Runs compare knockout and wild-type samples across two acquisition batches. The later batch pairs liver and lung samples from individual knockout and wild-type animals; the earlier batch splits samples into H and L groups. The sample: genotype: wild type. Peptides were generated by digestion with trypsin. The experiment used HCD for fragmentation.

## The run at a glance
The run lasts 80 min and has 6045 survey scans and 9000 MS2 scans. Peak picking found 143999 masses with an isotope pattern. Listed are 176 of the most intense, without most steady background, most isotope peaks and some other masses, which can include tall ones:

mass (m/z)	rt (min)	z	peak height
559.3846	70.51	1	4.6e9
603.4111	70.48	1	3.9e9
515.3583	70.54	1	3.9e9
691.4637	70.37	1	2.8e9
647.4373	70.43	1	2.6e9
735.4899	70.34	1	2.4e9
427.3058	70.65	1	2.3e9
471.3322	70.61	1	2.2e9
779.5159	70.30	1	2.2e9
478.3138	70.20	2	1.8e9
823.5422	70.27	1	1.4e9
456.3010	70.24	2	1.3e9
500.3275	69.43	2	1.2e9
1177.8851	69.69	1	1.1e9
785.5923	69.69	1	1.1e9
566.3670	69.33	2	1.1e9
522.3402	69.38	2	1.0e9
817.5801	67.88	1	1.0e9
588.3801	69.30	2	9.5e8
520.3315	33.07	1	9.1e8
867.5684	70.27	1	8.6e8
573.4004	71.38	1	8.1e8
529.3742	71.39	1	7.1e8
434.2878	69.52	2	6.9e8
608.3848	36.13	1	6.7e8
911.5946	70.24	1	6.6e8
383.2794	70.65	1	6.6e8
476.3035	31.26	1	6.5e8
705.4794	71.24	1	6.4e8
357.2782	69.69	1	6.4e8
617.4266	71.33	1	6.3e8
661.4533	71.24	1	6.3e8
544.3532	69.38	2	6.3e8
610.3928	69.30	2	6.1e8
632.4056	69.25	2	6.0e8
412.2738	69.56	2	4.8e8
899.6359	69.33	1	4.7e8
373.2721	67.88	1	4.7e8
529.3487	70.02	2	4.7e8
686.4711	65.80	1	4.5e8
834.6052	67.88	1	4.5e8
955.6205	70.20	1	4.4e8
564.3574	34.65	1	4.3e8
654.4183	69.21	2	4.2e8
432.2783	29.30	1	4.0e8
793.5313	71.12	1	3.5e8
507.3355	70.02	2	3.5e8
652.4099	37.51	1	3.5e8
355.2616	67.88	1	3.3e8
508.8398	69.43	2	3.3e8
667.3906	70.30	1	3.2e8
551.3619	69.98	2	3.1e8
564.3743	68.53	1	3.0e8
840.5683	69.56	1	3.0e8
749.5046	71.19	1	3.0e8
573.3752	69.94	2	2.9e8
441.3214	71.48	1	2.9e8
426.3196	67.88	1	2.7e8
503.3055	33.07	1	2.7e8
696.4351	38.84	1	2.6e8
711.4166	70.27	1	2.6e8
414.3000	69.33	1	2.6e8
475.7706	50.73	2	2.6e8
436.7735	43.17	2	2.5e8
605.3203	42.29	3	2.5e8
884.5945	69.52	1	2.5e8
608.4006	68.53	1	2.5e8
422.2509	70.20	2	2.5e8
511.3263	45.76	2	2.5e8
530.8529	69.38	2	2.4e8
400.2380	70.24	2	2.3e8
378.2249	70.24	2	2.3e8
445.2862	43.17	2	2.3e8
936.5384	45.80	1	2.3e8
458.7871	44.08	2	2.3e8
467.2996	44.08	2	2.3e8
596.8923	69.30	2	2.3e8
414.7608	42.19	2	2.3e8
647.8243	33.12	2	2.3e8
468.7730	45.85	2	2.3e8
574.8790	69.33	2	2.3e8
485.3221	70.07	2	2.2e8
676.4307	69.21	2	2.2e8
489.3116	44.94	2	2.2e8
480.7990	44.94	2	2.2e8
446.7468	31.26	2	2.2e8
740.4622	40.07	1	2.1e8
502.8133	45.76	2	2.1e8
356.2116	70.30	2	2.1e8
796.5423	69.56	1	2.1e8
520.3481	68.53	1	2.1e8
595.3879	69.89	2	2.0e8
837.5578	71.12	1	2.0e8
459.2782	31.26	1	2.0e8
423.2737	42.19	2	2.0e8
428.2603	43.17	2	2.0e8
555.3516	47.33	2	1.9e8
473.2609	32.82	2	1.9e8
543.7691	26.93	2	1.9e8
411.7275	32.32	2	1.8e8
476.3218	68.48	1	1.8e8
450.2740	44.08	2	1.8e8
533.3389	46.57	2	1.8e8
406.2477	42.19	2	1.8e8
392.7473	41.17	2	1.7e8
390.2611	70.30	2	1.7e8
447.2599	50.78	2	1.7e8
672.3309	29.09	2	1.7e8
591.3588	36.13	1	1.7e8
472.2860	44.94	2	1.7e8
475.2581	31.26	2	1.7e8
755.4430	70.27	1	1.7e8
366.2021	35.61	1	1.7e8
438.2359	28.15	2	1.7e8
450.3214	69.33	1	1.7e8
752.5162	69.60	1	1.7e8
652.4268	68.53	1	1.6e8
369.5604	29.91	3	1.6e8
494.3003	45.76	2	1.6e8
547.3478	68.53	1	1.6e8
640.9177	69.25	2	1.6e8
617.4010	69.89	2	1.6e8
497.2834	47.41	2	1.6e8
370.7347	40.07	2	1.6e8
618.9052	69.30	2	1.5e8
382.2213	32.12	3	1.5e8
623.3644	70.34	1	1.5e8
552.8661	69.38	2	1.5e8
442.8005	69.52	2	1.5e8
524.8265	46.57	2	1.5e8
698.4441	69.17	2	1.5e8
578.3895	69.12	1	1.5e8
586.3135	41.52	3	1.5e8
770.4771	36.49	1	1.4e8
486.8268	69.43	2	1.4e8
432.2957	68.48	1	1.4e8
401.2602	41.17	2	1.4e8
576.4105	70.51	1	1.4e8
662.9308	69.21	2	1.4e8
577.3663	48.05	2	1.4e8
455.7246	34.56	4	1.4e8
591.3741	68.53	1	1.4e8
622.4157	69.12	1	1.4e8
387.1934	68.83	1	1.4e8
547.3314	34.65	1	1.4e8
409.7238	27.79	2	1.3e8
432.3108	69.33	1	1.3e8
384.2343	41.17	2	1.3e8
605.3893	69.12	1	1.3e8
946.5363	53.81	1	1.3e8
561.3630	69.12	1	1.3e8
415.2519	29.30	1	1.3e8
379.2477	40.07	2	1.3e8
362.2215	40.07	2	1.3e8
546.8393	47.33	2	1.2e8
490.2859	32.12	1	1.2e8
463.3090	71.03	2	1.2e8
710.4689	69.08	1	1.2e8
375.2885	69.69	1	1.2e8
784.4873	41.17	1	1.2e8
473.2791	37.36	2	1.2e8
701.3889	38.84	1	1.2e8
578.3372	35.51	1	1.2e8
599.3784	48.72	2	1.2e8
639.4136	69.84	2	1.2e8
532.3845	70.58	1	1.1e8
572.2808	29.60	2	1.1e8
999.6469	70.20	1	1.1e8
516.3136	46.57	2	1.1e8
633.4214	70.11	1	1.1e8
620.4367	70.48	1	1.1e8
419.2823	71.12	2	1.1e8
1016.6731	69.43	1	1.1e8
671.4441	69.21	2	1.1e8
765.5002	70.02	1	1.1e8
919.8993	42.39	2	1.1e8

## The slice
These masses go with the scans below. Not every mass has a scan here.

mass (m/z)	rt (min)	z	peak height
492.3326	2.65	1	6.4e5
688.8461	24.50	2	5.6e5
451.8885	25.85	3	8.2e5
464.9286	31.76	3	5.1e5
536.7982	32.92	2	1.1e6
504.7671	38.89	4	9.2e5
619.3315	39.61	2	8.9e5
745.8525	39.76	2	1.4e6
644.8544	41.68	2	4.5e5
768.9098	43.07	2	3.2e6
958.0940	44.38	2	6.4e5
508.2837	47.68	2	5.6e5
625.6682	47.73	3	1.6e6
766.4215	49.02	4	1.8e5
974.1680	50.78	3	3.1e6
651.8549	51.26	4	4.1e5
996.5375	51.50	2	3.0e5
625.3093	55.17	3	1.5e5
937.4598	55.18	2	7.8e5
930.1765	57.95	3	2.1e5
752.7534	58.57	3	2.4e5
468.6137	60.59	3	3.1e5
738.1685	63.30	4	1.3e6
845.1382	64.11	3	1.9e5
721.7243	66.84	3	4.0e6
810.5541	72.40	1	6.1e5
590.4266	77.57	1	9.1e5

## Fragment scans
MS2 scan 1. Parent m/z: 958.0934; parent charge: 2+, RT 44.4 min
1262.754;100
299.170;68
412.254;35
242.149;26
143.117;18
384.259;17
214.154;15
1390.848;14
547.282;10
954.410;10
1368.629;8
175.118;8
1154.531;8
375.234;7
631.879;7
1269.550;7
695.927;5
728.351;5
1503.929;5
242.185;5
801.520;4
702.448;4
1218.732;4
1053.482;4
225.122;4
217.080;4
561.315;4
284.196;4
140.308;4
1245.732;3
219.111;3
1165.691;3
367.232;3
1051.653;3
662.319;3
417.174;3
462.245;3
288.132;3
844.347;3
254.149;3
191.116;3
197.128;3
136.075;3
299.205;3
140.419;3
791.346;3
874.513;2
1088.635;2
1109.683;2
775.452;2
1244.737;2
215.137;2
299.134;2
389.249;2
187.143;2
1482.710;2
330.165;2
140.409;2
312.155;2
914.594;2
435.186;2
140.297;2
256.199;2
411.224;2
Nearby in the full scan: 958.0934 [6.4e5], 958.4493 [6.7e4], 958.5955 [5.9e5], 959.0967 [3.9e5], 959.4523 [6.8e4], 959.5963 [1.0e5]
Possible peptides:
- [+57.0215]-LAGLLKPGGHLVTLVTLR (0.75)
Assignments:
- y1 +R, 175.118
- y3 +TL, 389.249
- y6 +TLV, 702.448
- y7 +V, 801.520
- y8 +L, 914.594
- y9 +H, 1051.653
- y11 +GG, 1165.691
- y12 +P, 1262.754
- y12++, 631.879
- y13 +K, 1390.848
- y13++, 695.927
- y14 +L, 1503.929
- b2 +[+57.0215]-LA, 242.149
- b3 +G, 299.170
- b4 +L, 412.254
- y12-H2O, 1244.737
- y12-NH3, 1245.732
- a1, 143.117
- a2, 214.154
- a4, 384.259
- internal TL-CO, 187.143
- internal TL-H2O, 197.128
- internal TL, 215.137
- internal LK, 242.185
- internal GLL, 284.196
- internal PGGHL, 462.245
- internal PGGHLV, 561.315

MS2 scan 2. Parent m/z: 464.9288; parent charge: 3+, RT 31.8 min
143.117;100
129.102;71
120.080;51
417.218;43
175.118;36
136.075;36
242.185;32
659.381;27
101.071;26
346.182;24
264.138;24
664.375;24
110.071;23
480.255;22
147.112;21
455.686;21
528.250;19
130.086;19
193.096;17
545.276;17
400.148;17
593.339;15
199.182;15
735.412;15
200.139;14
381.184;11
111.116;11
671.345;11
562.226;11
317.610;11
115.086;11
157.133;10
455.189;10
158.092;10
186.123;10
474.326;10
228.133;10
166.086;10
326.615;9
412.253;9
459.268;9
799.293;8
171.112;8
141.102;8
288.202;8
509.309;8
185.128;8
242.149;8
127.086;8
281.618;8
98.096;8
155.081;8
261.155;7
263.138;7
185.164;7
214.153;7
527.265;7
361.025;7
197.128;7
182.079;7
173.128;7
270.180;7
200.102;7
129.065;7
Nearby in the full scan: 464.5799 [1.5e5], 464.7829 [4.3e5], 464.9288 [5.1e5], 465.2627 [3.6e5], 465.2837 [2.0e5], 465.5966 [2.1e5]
Possible peptides:
- VSH[+57.0215]VLAALQAGNR (0.35)
- [+57.0215]-VSHVLAALQAGNR (0.35)
The site of the modification is ambiguous.
Assignments under the best match:
- y1 +R, 175.118
- y3 +GN, 346.182
- y4 +A, 417.218
- y5 +Q, 545.276
- b3 +VSH[+57.0215], 381.184
- b4 +V, 480.255
- b5 +L, 593.339
- b6 +A, 664.375
- b7 +A, 735.412
- y1-NH3, 158.092
- y5-NH3, 528.250
- immonium Q, 101.071
- immonium H, 110.071

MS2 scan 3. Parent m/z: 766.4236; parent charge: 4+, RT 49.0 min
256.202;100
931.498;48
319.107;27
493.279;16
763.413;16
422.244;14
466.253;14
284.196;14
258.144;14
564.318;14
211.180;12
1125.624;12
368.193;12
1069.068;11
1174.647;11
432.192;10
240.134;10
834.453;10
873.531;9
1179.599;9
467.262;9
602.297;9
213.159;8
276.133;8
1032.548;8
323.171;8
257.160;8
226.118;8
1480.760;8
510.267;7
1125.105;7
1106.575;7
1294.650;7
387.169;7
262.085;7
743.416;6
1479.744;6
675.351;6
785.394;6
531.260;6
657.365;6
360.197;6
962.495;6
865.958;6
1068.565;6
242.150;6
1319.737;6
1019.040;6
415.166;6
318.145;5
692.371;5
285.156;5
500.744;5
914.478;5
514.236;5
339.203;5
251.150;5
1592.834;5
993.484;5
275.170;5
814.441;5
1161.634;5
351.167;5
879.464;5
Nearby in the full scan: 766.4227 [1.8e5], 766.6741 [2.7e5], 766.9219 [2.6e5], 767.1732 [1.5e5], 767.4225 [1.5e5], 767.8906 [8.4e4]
Possible peptides:
- [+57.0215]-LLGNM[+15.9949]IVIVLGHHLGKDFTPAAQAAFQK (0.70)
Assignments:
- y2 +QK, 275.170
- y3 +F, 422.244
- y4 +A, 493.279
- y5 +A, 564.318
- y6 +Q, 692.371
- y7 +A, 763.413
- y8 +A, 834.453
- y9 +P, 931.498
- y9++, 466.253
- y10 +T, 1032.548
- y11 +F, 1179.599
- y12 +D, 1294.650
- y14 +GK, 1479.744
- y15 +L, 1592.834
- y18++ +GHH, 962.495
- y19++ +L, 1019.040
- y20++ +V, 1068.565
- y21++ +I, 1125.105
- y22++ +V, 1174.647
- b2 +[+57.0215]-LL, 284.196
- b5 +GNM[+15.9949], 602.297
- b7 +IV, 814.441
- y2-H2O, 257.160
- y2-NH3, 258.144
- y6-NH3, 675.351
- y9-NH3, 914.478
- a2, 256.202
- internal IV, 213.159
- internal PAA, 240.134
- internal HL, 251.150
- internal NM[+15.9949], 262.085
- internal FQ, 276.133
- internal LGN, 285.156
- internal GNM[+15.9949], 319.107
- internal M[+15.9949]IV, 360.197
- internal PAAQ, 368.193
- internal LGNM[+15.9949], 432.192
- internal PAAQAA, 510.267
- y20++ M+1, 1069.068

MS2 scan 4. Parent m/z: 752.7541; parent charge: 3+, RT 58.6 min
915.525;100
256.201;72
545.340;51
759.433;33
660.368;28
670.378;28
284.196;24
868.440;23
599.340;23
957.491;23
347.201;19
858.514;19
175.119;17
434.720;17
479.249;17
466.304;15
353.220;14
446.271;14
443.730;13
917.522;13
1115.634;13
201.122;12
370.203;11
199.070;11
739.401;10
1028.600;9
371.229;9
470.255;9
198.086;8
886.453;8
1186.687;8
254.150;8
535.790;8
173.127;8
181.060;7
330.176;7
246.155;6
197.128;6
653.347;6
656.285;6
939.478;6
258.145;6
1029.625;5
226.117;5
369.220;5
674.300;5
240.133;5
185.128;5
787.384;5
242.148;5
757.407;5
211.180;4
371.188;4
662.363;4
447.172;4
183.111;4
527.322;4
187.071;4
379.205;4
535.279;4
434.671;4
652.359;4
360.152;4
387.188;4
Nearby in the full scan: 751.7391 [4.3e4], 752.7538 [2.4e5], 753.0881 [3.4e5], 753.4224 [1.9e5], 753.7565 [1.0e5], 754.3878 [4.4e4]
Possible peptides:
- [+57.0215]-IISLDASEALASLGVVDVVTAR (0.65)
Assignments:
- y1 +R, 175.119
- y2 +A, 246.155
- y3 +T, 347.201
- y4 +V, 446.271
- y5 +V, 545.340
- y6 +D, 660.368
- y7 +V, 759.433
- y8 +V, 858.514
- y9 +G, 915.525
- y10 +L, 1028.600
- y11 +S, 1115.634
- y12 +A, 1186.687
- b2 +[+57.0215]-II, 284.196
- b3 +S, 371.229
- b5 +LD, 599.340
- b6 +A, 670.378
- b7 +S, 757.407
- b8 +E, 886.453
- b9 +A, 957.491
- y3-NH3, 330.176
- y5-H2O, 527.322
- b3-H2O, 353.220
- b4-H2O, 466.304
- b6-H2O, 652.359
- b7-H2O, 739.401
- b8-H2O, 868.440
- b9-H2O, 939.478
- a2, 256.201
- internal IS-CO, 173.127
- internal IS-H2O, 183.111
- internal AL, 185.128
- internal DA, 187.071
- internal IS, 201.122
- internal SLG-H2O, 240.133
- internal SLG, 258.145
- internal SLDA, 387.188

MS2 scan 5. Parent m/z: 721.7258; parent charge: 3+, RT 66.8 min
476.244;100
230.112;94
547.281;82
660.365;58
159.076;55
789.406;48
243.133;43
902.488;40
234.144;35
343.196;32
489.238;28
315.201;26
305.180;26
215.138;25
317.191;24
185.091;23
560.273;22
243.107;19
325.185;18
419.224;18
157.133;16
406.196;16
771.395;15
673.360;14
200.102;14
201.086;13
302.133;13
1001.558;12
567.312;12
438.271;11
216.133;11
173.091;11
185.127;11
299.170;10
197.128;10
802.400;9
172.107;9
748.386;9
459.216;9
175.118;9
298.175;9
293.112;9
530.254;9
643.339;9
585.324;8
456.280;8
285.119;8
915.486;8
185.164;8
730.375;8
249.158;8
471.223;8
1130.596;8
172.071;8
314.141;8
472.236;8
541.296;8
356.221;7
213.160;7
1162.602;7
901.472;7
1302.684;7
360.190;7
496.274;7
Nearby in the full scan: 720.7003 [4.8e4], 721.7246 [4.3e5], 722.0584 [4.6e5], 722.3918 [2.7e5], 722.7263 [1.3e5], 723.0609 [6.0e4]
Possible peptides: unidentified

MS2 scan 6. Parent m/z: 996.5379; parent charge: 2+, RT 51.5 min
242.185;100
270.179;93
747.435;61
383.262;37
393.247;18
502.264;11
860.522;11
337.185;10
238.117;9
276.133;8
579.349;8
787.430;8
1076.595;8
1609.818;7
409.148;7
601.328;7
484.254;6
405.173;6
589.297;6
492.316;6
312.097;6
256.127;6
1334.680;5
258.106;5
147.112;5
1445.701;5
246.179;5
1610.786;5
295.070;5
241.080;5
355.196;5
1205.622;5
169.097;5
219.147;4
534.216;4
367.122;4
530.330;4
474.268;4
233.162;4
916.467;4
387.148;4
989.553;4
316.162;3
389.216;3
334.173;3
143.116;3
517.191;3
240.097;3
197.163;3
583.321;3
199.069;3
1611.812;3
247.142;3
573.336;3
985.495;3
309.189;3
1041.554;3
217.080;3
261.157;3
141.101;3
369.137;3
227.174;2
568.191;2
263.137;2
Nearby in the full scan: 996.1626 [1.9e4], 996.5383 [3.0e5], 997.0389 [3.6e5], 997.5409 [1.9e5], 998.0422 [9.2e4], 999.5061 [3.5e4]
Possible peptides:
- [+57.0215]-VLIFQEESEIPASVFVK (0.75)
Assignments:
- y1 +K, 147.112
- y2 +V, 246.179
- y3 +F, 393.247
- y4 +V, 492.316
- y5 +S, 579.349
- y7 +PA, 747.435
- y8 +I, 860.522
- y9 +E, 989.553
- y10 +S, 1076.595
- y11 +E, 1205.622
- y12 +E, 1334.680
- y14 +FQ, 1609.818
- b2 +[+57.0215]-VL, 270.179
- b3 +I, 383.262
- b4 +F, 530.330
- b6 +QE, 787.430
- b7 +E, 916.467
- y13-NH3, 1445.701
- b8-H2O, 985.495
- a2, 242.185
- internal PA-CO, 141.101
- internal PA, 169.097
- internal ES-H2O, 199.069
- internal ES, 217.080
- internal VF-CO, 219.147
- internal LI, 227.174
- internal IF-CO, 233.162
- internal PAS-H2O, 238.117
- internal QE-H2O, 240.097
- internal VF, 247.142
- internal PAS, 256.127
- internal QE, 258.106
- internal IF, 261.157
- internal FQ, 276.133
- internal SVF-H2O, 316.162
- internal SVF, 334.173
- internal PASV, 355.196
- internal QEE-H2O, 369.137
- internal QEE, 387.148
- internal IFQ, 389.216
- internal FQE, 405.173
- internal PASVF, 502.264
- internal FQEE, 534.216
- internal PASVFV, 601.328

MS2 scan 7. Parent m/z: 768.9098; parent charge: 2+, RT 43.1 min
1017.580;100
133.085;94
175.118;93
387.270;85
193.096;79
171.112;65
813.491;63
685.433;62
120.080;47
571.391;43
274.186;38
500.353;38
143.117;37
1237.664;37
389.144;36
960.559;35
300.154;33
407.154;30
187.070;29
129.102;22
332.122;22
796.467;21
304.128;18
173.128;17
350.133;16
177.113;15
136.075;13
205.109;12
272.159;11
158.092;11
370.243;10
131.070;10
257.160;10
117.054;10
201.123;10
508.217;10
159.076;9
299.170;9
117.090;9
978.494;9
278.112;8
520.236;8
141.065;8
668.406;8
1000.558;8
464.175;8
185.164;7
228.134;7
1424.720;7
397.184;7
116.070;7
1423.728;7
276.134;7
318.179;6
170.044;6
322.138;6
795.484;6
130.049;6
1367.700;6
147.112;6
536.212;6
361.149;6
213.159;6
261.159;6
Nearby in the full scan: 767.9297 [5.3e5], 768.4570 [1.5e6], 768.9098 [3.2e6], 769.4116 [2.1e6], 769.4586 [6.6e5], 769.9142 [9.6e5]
Possible peptides: unidentified

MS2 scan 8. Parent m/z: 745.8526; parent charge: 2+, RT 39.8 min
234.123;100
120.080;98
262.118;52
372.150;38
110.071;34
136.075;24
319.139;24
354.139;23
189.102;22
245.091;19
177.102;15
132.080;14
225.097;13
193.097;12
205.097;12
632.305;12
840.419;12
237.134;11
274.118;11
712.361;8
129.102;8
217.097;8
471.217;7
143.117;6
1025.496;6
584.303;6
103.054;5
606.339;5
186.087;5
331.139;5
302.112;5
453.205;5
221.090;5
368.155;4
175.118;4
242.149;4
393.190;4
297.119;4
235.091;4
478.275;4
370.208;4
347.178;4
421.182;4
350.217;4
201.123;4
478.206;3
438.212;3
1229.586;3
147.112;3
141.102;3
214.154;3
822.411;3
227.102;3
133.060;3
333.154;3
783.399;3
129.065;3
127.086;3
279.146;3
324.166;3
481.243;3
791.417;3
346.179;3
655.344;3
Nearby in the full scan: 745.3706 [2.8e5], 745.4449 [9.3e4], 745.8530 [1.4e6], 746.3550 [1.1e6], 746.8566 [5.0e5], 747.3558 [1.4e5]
Possible peptides:
- [+57.0215]-GFGFGQGAGALVHSE (0.70)
Assignments:
- y2 +SE, 235.091
- y3 +H, 372.150
- y4 +V, 471.217
- y5 +L, 584.303
- y6 +A, 655.344
- y7 +G, 712.361
- y8 +A, 783.399
- y9 +G, 840.419
- y11 +GQ, 1025.496
- y13 +GF, 1229.586
- b2 +[+57.0215]-GF, 262.118
- b3 +G, 319.139
- y3-H2O, 354.139
- y4-H2O, 453.205
- y9-H2O, 822.411
- a2, 234.123
- internal GA, 129.065
- internal FG-CO, 177.102
- internal GQ, 186.087
- internal FG, 205.097
- internal HS, 225.097
- internal VH, 237.134
- internal GAL, 242.149
- internal VHS, 324.166
- internal FGQ, 333.154
- internal LVH, 350.217
- immonium H, 110.071
- immonium F, 120.080

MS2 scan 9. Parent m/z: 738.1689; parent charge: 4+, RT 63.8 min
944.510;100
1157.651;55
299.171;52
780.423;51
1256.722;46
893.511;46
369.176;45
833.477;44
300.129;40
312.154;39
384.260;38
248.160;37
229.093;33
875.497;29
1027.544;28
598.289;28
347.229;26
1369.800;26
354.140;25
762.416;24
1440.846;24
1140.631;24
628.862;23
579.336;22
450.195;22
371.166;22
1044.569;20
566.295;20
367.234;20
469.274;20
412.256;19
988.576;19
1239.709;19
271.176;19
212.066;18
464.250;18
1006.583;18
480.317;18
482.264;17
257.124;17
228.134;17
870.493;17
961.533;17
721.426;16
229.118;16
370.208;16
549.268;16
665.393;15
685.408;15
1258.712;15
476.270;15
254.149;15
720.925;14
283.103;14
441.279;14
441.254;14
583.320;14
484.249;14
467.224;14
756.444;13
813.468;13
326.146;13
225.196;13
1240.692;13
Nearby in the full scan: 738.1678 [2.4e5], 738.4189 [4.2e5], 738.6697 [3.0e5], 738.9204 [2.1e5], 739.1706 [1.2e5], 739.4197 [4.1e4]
Possible peptides: no reliable match

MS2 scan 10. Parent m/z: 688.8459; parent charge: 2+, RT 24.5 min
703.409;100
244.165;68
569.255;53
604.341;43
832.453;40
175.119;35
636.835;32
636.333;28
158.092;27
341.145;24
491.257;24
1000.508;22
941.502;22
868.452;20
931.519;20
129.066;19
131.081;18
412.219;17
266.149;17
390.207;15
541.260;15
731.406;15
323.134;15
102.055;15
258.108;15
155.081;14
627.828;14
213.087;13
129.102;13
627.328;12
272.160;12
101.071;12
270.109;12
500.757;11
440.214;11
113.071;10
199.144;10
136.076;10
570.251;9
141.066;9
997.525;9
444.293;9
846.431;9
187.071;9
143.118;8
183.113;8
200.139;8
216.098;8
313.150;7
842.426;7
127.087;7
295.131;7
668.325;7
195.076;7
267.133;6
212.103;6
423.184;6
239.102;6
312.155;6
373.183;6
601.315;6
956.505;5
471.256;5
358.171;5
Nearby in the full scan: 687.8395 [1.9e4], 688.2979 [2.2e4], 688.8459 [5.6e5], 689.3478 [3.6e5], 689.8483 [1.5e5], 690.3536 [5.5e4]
Possible peptides:
- AGEM[+57.0215]VEVLTSQR (0.75)
Assignments:
- y1 +R, 175.119
- y3 +SQ, 390.207
- y4 +T, 491.257
- y5 +L, 604.341
- y6 +V, 703.409
- y7 +E, 832.453
- y8 +V, 931.519
- b2 +AG, 129.066
- b3 +E, 258.108
- y1-NH3, 158.092
- y3-NH3, 373.183
- a2, 101.071
- immonium E, 102.055

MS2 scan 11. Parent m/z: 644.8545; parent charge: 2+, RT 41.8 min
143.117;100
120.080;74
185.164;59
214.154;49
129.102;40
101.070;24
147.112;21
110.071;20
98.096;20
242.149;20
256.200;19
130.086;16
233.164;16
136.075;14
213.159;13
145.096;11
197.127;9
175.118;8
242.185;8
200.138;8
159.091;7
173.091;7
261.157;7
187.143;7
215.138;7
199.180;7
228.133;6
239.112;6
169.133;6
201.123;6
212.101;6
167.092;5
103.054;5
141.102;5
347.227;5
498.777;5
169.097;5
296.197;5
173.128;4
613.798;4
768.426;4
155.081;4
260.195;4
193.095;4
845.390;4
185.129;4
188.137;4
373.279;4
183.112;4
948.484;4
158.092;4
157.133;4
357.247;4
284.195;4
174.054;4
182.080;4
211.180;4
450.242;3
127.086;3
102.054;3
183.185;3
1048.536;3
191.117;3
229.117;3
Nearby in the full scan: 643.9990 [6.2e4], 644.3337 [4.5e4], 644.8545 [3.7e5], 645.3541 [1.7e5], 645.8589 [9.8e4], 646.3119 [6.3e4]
Possible peptides: no confident match

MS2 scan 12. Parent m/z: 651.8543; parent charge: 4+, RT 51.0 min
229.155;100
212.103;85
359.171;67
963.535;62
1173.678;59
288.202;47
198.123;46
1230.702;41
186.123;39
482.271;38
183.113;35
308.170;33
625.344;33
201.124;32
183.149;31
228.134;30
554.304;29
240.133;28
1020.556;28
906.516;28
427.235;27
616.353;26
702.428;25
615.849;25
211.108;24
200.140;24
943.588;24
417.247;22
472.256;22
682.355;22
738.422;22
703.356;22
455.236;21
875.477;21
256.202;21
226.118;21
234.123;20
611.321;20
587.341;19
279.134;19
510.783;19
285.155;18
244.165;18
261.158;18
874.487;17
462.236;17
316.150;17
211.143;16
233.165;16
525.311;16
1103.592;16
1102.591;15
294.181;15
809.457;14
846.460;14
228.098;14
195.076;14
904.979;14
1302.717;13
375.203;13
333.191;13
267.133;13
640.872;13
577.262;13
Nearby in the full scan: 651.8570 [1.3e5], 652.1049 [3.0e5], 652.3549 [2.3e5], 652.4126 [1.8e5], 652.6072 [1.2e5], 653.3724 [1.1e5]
Possible peptides:
- [+57.0215]-LNPNFLVDFGKEPLGPALAHELR (0.35)
- LNPNFLVDFGK[+57.0215]EPLGPALAHELR (0.25)
- LNPNFLVDFGKE[+57.0215]PLGPALAHELR (0.10)
The site of the modification is ambiguous.
Assignments under the best match:
- y2 +LR, 288.202
- y3 +E, 417.247
- y4 +H, 554.304
- y5 +A, 625.344
- y6 +L, 738.422
- y7 +A, 809.457
- y8 +P, 906.516
- y9 +G, 963.535
- y9++, 482.271
- y11 +PL, 1173.678
- y11++, 587.341
- y12 +E, 1302.717
- y16++, 875.477
- b2 +[+57.0215]-LN, 285.155
- y20-NH3++, 1103.592
- internal GPA, 226.118
- internal FGK, 333.191
- internal PNF, 359.171
- internal NFL, 375.203
- internal FGKE, 462.236
- internal PNFL, 472.256

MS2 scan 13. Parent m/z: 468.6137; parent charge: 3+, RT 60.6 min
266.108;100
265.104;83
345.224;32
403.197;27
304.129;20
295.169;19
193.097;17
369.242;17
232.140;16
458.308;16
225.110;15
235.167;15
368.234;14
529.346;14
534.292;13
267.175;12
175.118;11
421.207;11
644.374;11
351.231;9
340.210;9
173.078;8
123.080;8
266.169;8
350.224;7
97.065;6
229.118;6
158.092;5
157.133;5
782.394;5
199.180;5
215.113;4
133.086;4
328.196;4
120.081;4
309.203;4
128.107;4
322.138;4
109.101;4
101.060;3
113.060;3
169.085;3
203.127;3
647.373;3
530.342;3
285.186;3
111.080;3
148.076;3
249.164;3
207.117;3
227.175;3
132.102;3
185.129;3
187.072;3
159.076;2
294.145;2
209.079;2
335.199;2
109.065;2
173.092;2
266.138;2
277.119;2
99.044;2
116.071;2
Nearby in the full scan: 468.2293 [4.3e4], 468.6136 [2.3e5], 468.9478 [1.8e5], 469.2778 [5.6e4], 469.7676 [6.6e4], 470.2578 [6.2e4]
Possible peptides:
- [+57.0215]-YTVLLLDALLGR (0.75)
Assignments:
- y1 +R, 175.118
- y2 +G, 232.140
- y3 +L, 345.224
- y4 +L, 458.308
- y5 +A, 529.346
- y6 +D, 644.374
- b2 +[+57.0215]-YT, 322.138
- b3 +V, 421.207
- b4 +L, 534.292
- b5 +L, 647.373
- y1-NH3, 158.092
- y2-NH3, 215.113
- y3-NH3, 328.196
- b2-H2O, 304.129
- b3-H2O, 403.197
- a1, 193.097
- a2, 294.145

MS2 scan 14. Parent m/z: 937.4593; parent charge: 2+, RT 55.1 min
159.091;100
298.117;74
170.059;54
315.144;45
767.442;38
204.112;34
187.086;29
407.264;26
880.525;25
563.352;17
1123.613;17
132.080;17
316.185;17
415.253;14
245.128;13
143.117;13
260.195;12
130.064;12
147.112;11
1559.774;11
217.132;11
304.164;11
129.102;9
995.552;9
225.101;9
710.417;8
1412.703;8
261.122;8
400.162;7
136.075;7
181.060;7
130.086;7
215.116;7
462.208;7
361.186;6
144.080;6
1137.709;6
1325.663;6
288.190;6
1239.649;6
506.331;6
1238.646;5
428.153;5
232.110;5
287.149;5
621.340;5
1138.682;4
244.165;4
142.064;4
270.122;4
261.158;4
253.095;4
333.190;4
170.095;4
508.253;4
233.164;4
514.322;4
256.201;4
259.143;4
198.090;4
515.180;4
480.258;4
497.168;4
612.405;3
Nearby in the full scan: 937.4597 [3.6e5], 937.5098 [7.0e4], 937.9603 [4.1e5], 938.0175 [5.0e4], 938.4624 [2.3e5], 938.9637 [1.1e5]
Possible peptides:
- WQFSSDGADIGFGVFLK (0.99)
Assignments:
- y1 +K, 147.112
- y2 +L, 260.195
- y3 +F, 407.264
- y4 +V, 506.331
- y5 +G, 563.352
- y6 +F, 710.417
- y7 +G, 767.442
- y8 +I, 880.525
- y9 +D, 995.552
- y11 +GA, 1123.613
- y12 +D, 1238.646
- y13 +S, 1325.663
- y14 +S, 1412.703
- y15 +F, 1559.774
- b2 +WQ, 315.144
- b3 +F, 462.208
- y1-H2O, 129.102
- y1-NH3, 130.086
- b2-NH3, 298.117
- a2, 287.149
- internal FL-CO, 233.164
- internal FL, 261.158
- internal FGV, 304.164
- internal GFGV, 361.186
- immonium W, 159.091
- y12 M+1, 1239.649

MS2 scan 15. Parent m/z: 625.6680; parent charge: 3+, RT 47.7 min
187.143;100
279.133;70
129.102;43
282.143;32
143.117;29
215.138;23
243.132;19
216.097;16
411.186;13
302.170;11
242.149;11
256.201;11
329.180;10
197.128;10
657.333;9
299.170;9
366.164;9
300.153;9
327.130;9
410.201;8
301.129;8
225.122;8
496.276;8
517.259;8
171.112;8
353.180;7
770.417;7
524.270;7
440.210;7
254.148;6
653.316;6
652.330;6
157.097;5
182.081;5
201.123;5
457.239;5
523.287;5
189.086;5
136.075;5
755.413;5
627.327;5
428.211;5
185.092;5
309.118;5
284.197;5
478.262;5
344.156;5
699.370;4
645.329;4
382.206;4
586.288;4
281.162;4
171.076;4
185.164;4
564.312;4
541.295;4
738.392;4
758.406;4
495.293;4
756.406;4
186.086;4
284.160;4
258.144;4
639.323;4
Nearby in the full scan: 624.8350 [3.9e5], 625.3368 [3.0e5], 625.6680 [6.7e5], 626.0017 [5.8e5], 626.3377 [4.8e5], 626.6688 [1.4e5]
Possible peptides:
- TLQNLEIELQSQLSMK (0.20)
- [+57.0215]-TLQGLEIELQSQLSMK (0.10)
- TLQGLE[+57.0215]IELQSQLSMK (0.05)
Assignments under the best match:
- y4, 478.262
- b2 +TL, 215.138
- b4 +QN, 457.239
- b6 +LE, 699.370
- y1-H2O, 129.102
- b2-H2O, 197.128
- b4-NH3, 440.210
- a2, 187.143
- internal LQS, 329.180
- internal QSQ, 344.156

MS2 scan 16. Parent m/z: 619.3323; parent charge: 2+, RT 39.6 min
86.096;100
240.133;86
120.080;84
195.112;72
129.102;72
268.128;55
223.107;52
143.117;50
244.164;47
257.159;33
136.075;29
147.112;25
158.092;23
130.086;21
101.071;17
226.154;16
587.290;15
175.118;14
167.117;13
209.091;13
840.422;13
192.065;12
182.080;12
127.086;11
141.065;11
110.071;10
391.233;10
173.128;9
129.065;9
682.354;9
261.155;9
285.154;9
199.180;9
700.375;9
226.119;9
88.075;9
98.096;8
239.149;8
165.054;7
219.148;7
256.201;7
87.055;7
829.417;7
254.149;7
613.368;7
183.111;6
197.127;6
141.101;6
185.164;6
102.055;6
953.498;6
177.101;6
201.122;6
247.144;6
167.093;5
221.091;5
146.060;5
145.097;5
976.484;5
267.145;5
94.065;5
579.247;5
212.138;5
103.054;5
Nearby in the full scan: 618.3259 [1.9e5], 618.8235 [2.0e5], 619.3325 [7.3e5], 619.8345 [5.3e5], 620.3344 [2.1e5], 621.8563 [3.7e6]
Possible peptides:
- [+57.0215]-QVIGTGSFFPK (0.30)
Assignments:
- y1 +K, 147.112
- y2 +P, 244.164
- y3 +F, 391.233
- y6 +GSF, 682.354
- y8 +GT, 840.422
- y9 +I, 953.498
- b2 +[+57.0215]-QV, 285.154
- y1-H2O, 129.102
- y1-NH3, 130.086
- y2-H2O, 226.154
- b2-H2O, 267.145
- b2-NH3, 268.128
- b8-H2O, 829.417
- b9-H2O, 976.484
- a1, 158.092
- a2, 257.159
- immonium L/I, 86.096
- immonium Q, 101.071
- immonium F, 120.080

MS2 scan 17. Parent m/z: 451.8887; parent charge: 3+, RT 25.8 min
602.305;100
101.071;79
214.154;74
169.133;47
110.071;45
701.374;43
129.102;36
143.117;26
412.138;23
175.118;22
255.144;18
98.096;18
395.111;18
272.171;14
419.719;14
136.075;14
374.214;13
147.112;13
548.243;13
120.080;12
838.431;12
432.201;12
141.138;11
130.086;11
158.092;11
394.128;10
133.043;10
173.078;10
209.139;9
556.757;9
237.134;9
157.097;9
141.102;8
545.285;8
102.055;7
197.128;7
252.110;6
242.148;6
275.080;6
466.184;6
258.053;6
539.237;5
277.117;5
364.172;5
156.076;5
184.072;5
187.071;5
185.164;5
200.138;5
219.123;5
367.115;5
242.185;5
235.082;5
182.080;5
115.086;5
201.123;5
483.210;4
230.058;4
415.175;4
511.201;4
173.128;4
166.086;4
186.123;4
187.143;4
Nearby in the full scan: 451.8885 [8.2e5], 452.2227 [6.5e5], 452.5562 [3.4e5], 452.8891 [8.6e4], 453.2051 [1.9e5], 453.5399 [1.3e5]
Possible peptides:
- [+57.0215]-AIC[+57.0215]NHVGLC[+57.0215]PR (0.70)
Assignments:
- y1 +R, 175.118
- y2 +P, 272.171
- y3 +C[+57.0215], 432.201
- y4 +L, 545.285
- y5 +G, 602.305
- y6 +V, 701.374
- y7 +H, 838.431
- y7++, 419.719
- y9++ +C[+57.0215]N, 556.757
- b2 +[+57.0215]-AI, 242.148
- y1-NH3, 158.092
- y2-NH3, 255.144
- y3-NH3, 415.175
- y9-NH3++, 548.243
- a1, 101.071
- a2, 214.154
- internal VG-CO, 129.102
- internal VG, 157.097
- internal HV-CO, 209.139
- internal HV, 237.134
- internal NH, 252.110
- internal C[+57.0215]N, 275.080
- internal C[+57.0215]NH, 412.138
- immonium H, 110.071
- immonium C(cam), 133.043

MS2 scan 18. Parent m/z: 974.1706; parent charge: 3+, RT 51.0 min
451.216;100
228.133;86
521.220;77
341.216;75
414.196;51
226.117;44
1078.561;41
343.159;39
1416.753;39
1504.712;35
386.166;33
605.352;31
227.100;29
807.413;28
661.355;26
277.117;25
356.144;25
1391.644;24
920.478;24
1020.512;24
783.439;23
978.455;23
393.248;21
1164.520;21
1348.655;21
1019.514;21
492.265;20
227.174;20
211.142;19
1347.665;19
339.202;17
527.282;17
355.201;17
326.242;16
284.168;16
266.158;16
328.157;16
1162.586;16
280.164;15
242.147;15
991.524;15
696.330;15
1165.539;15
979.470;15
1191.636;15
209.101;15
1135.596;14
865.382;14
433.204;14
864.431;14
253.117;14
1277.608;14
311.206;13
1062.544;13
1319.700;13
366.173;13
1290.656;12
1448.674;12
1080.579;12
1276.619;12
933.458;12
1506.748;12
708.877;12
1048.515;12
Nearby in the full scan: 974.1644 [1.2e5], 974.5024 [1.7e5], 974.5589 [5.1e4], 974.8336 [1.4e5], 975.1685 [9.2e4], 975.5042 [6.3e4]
Possible peptides:
- [+57.0215]-VADALANAAGHLDDLPGALSALSDLHAHK (0.65)
Assignments:
- y2 +HK, 284.168
- y3 +A, 355.201
- y4 +H, 492.265
- y5 +L, 605.352
- y7 +SD, 807.413
- y8 +L, 920.478
- y9 +A, 991.524
- y10 +S, 1078.561
- y11 +L, 1191.636
- y13 +GA, 1319.700
- y14 +P, 1416.753
- y14++, 708.877
- b2 +[+57.0215]-VA, 228.133
- b3 +D, 343.159
- b4 +A, 414.196
- b5 +L, 527.282
- b11, 1048.515
- b13 +LD, 1276.619
- b14 +D, 1391.644
- b14++, 696.330
- b15 +L, 1504.712
- y2-H2O, 266.158
- a11, 1020.512
- internal PGA, 226.117
- internal GAL, 242.147
- internal ANAA, 328.157
- internal LPGA, 339.202
- internal HLD, 366.173

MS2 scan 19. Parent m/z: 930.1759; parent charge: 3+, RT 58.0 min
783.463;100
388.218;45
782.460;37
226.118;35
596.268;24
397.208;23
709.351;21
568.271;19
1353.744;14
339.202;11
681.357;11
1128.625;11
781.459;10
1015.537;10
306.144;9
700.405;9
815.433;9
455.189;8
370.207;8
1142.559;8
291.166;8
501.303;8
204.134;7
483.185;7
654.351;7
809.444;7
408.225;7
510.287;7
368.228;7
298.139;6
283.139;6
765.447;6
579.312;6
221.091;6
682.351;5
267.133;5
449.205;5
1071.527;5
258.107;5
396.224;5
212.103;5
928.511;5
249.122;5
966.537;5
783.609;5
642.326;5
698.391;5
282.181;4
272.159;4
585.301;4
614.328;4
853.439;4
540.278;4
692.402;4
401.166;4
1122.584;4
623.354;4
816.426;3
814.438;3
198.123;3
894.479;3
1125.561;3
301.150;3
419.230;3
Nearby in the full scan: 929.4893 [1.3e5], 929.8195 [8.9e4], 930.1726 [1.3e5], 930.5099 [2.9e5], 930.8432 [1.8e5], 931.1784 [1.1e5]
Possible peptides: none found

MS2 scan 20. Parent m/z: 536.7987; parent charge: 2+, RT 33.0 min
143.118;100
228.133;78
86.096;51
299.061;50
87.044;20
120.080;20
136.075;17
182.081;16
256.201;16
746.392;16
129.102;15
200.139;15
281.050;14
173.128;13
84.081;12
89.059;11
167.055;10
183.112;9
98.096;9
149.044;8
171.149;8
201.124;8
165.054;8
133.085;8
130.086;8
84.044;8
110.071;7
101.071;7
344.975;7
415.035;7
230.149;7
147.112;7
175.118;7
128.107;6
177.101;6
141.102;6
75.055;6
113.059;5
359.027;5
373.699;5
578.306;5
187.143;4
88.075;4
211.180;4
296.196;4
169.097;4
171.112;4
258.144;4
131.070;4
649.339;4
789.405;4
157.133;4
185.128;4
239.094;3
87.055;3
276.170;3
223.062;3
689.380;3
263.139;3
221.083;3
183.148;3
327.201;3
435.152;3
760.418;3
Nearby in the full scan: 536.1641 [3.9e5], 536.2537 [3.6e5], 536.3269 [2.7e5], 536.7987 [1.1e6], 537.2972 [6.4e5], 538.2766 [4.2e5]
Possible peptides:
- INVPAFQQR (0.95)
Assignments:
- y1 +R, 175.118
- y4 +FQQ, 578.306
- y5 +A, 649.339
- y6 +P, 746.392
- y6++, 373.699
- b2 +IN, 228.133
- b3 +V, 327.201
- a2, 200.139
- immonium Q-NH3, 84.044
- immonium L/I, 86.096
- immonium N, 87.055
- immonium Q, 101.071
- immonium F, 120.080

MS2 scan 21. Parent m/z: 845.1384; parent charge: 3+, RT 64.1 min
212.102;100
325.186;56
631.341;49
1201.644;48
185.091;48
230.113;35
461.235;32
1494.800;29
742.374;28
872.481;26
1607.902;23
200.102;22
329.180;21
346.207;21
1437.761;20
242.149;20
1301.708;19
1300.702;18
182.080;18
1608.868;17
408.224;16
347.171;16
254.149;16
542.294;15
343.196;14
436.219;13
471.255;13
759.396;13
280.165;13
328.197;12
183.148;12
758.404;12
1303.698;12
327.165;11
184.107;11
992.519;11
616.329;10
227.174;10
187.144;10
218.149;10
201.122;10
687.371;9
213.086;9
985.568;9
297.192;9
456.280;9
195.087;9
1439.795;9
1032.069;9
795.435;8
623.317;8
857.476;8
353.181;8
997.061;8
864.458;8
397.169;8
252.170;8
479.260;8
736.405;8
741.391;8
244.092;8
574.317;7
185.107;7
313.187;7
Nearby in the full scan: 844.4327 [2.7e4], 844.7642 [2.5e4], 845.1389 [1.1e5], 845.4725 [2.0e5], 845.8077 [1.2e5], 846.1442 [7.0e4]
Possible peptides:
- [+57.0215]-ATLQAASLILGHVSELLQGIDQAK (0.75)
Assignments:
- y2 +AK, 218.149
- y3 +Q, 346.207
- y4 +D, 461.235
- y5 +I, 574.317
- y6 +G, 631.341
- y7 +Q, 759.396
- y8 +L, 872.481
- y9 +L, 985.568
- y11 +SE, 1201.644
- y12 +V, 1300.702
- y13 +H, 1437.761
- y14 +G, 1494.800
- y20++, 1032.069
- b2 +[+57.0215]-AT, 230.113
- b3 +L, 343.196
- b4 +Q, 471.255
- b5 +A, 542.294
- y2-NH3, 201.122
- y3-H2O, 328.197
- y3-NH3, 329.180
- y7-H2O, 741.391
- y7-NH3, 742.374
- b2-H2O, 212.102
- b3-H2O, 325.186
- b8-H2O, 795.435
- internal GH, 195.087
- internal QA, 200.102
- internal LI, 227.174
- internal LQ, 242.149
- internal DQ, 244.092
- internal LQA, 313.187
- y12 M+1, 1301.708

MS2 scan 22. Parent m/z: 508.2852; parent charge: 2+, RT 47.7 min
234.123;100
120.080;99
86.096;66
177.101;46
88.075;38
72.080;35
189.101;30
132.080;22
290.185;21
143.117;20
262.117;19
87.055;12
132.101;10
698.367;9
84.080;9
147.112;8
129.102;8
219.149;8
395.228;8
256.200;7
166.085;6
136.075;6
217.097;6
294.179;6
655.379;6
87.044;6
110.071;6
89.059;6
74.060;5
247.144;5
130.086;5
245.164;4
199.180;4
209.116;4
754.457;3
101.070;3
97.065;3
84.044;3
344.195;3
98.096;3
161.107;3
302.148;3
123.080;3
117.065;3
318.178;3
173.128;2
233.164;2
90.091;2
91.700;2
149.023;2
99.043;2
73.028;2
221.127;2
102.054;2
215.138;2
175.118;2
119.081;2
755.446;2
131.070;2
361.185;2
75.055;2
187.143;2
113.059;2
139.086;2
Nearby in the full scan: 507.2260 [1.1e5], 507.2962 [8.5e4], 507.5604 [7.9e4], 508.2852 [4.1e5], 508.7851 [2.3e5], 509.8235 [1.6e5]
Possible peptides:
- [+57.0215]-GFVFITFK (0.55)
Assignments:
- y1 +K, 147.112
- y2 +F, 294.179
- y3 +T, 395.228
- y5 +FI, 655.379
- b2 +[+57.0215]-GF, 262.117
- b3 +V, 361.185
- y1-H2O, 129.102
- y1-NH3, 130.086
- a1, 87.055
- a2, 234.123
- internal IT-CO, 187.143
- internal IT, 215.138
- internal FV-CO, 219.149
- internal FV, 247.144
- immonium V, 72.080
- immonium T, 74.060
- immonium K-NH3, 84.080
- immonium L/I, 86.096
- immonium F, 120.080

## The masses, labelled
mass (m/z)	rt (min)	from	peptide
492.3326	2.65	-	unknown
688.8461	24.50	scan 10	AGEM[+57.0215]VEVLTSQR (uncertain)
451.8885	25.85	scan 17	[+57.0215]-AIC[+57.0215]NHVGLC[+57.0215]PR (uncertain)
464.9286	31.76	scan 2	VSH[+57.0215]VLAALQAGNR (only a guess)
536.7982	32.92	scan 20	INVPAFQQR
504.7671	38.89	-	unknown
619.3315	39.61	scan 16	[+57.0215]-QVIGTGSFFPK (only a guess)
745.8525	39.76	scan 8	[+57.0215]-GFGFGQGAGALVHSE (uncertain)
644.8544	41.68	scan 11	unknown
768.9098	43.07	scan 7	unknown
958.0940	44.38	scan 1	[+57.0215]-LAGLLKPGGHLVTLVTLR (uncertain)
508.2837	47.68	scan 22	[+57.0215]-GFVFITFK (uncertain)
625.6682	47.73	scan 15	TLQNLEIELQSQLSMK (only a guess)
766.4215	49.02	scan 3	[+57.0215]-LLGNM[+15.9949]IVIVLGHHLGKDFTPAAQAAFQK (uncertain)
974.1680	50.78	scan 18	[+57.0215]-VADALANAAGHLDDLPGALSALSDLHAHK (uncertain)
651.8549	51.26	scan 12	[+57.0215]-LNPNFLVDFGKEPLGPALAHELR (only a guess)
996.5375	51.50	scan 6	[+57.0215]-VLIFQEESEIPASVFVK (uncertain)
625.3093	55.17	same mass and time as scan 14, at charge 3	WQFSSDGADIGFGVFLK
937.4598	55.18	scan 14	WQFSSDGADIGFGVFLK
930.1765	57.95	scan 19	unknown
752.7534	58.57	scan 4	[+57.0215]-IISLDASEALASLGVVDVVTAR (uncertain)
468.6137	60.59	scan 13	[+57.0215]-YTVLLLDALLGR (uncertain)
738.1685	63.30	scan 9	unknown
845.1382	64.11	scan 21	[+57.0215]-ATLQAASLILGHVSELLQGIDQAK (uncertain)
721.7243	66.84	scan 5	unknown
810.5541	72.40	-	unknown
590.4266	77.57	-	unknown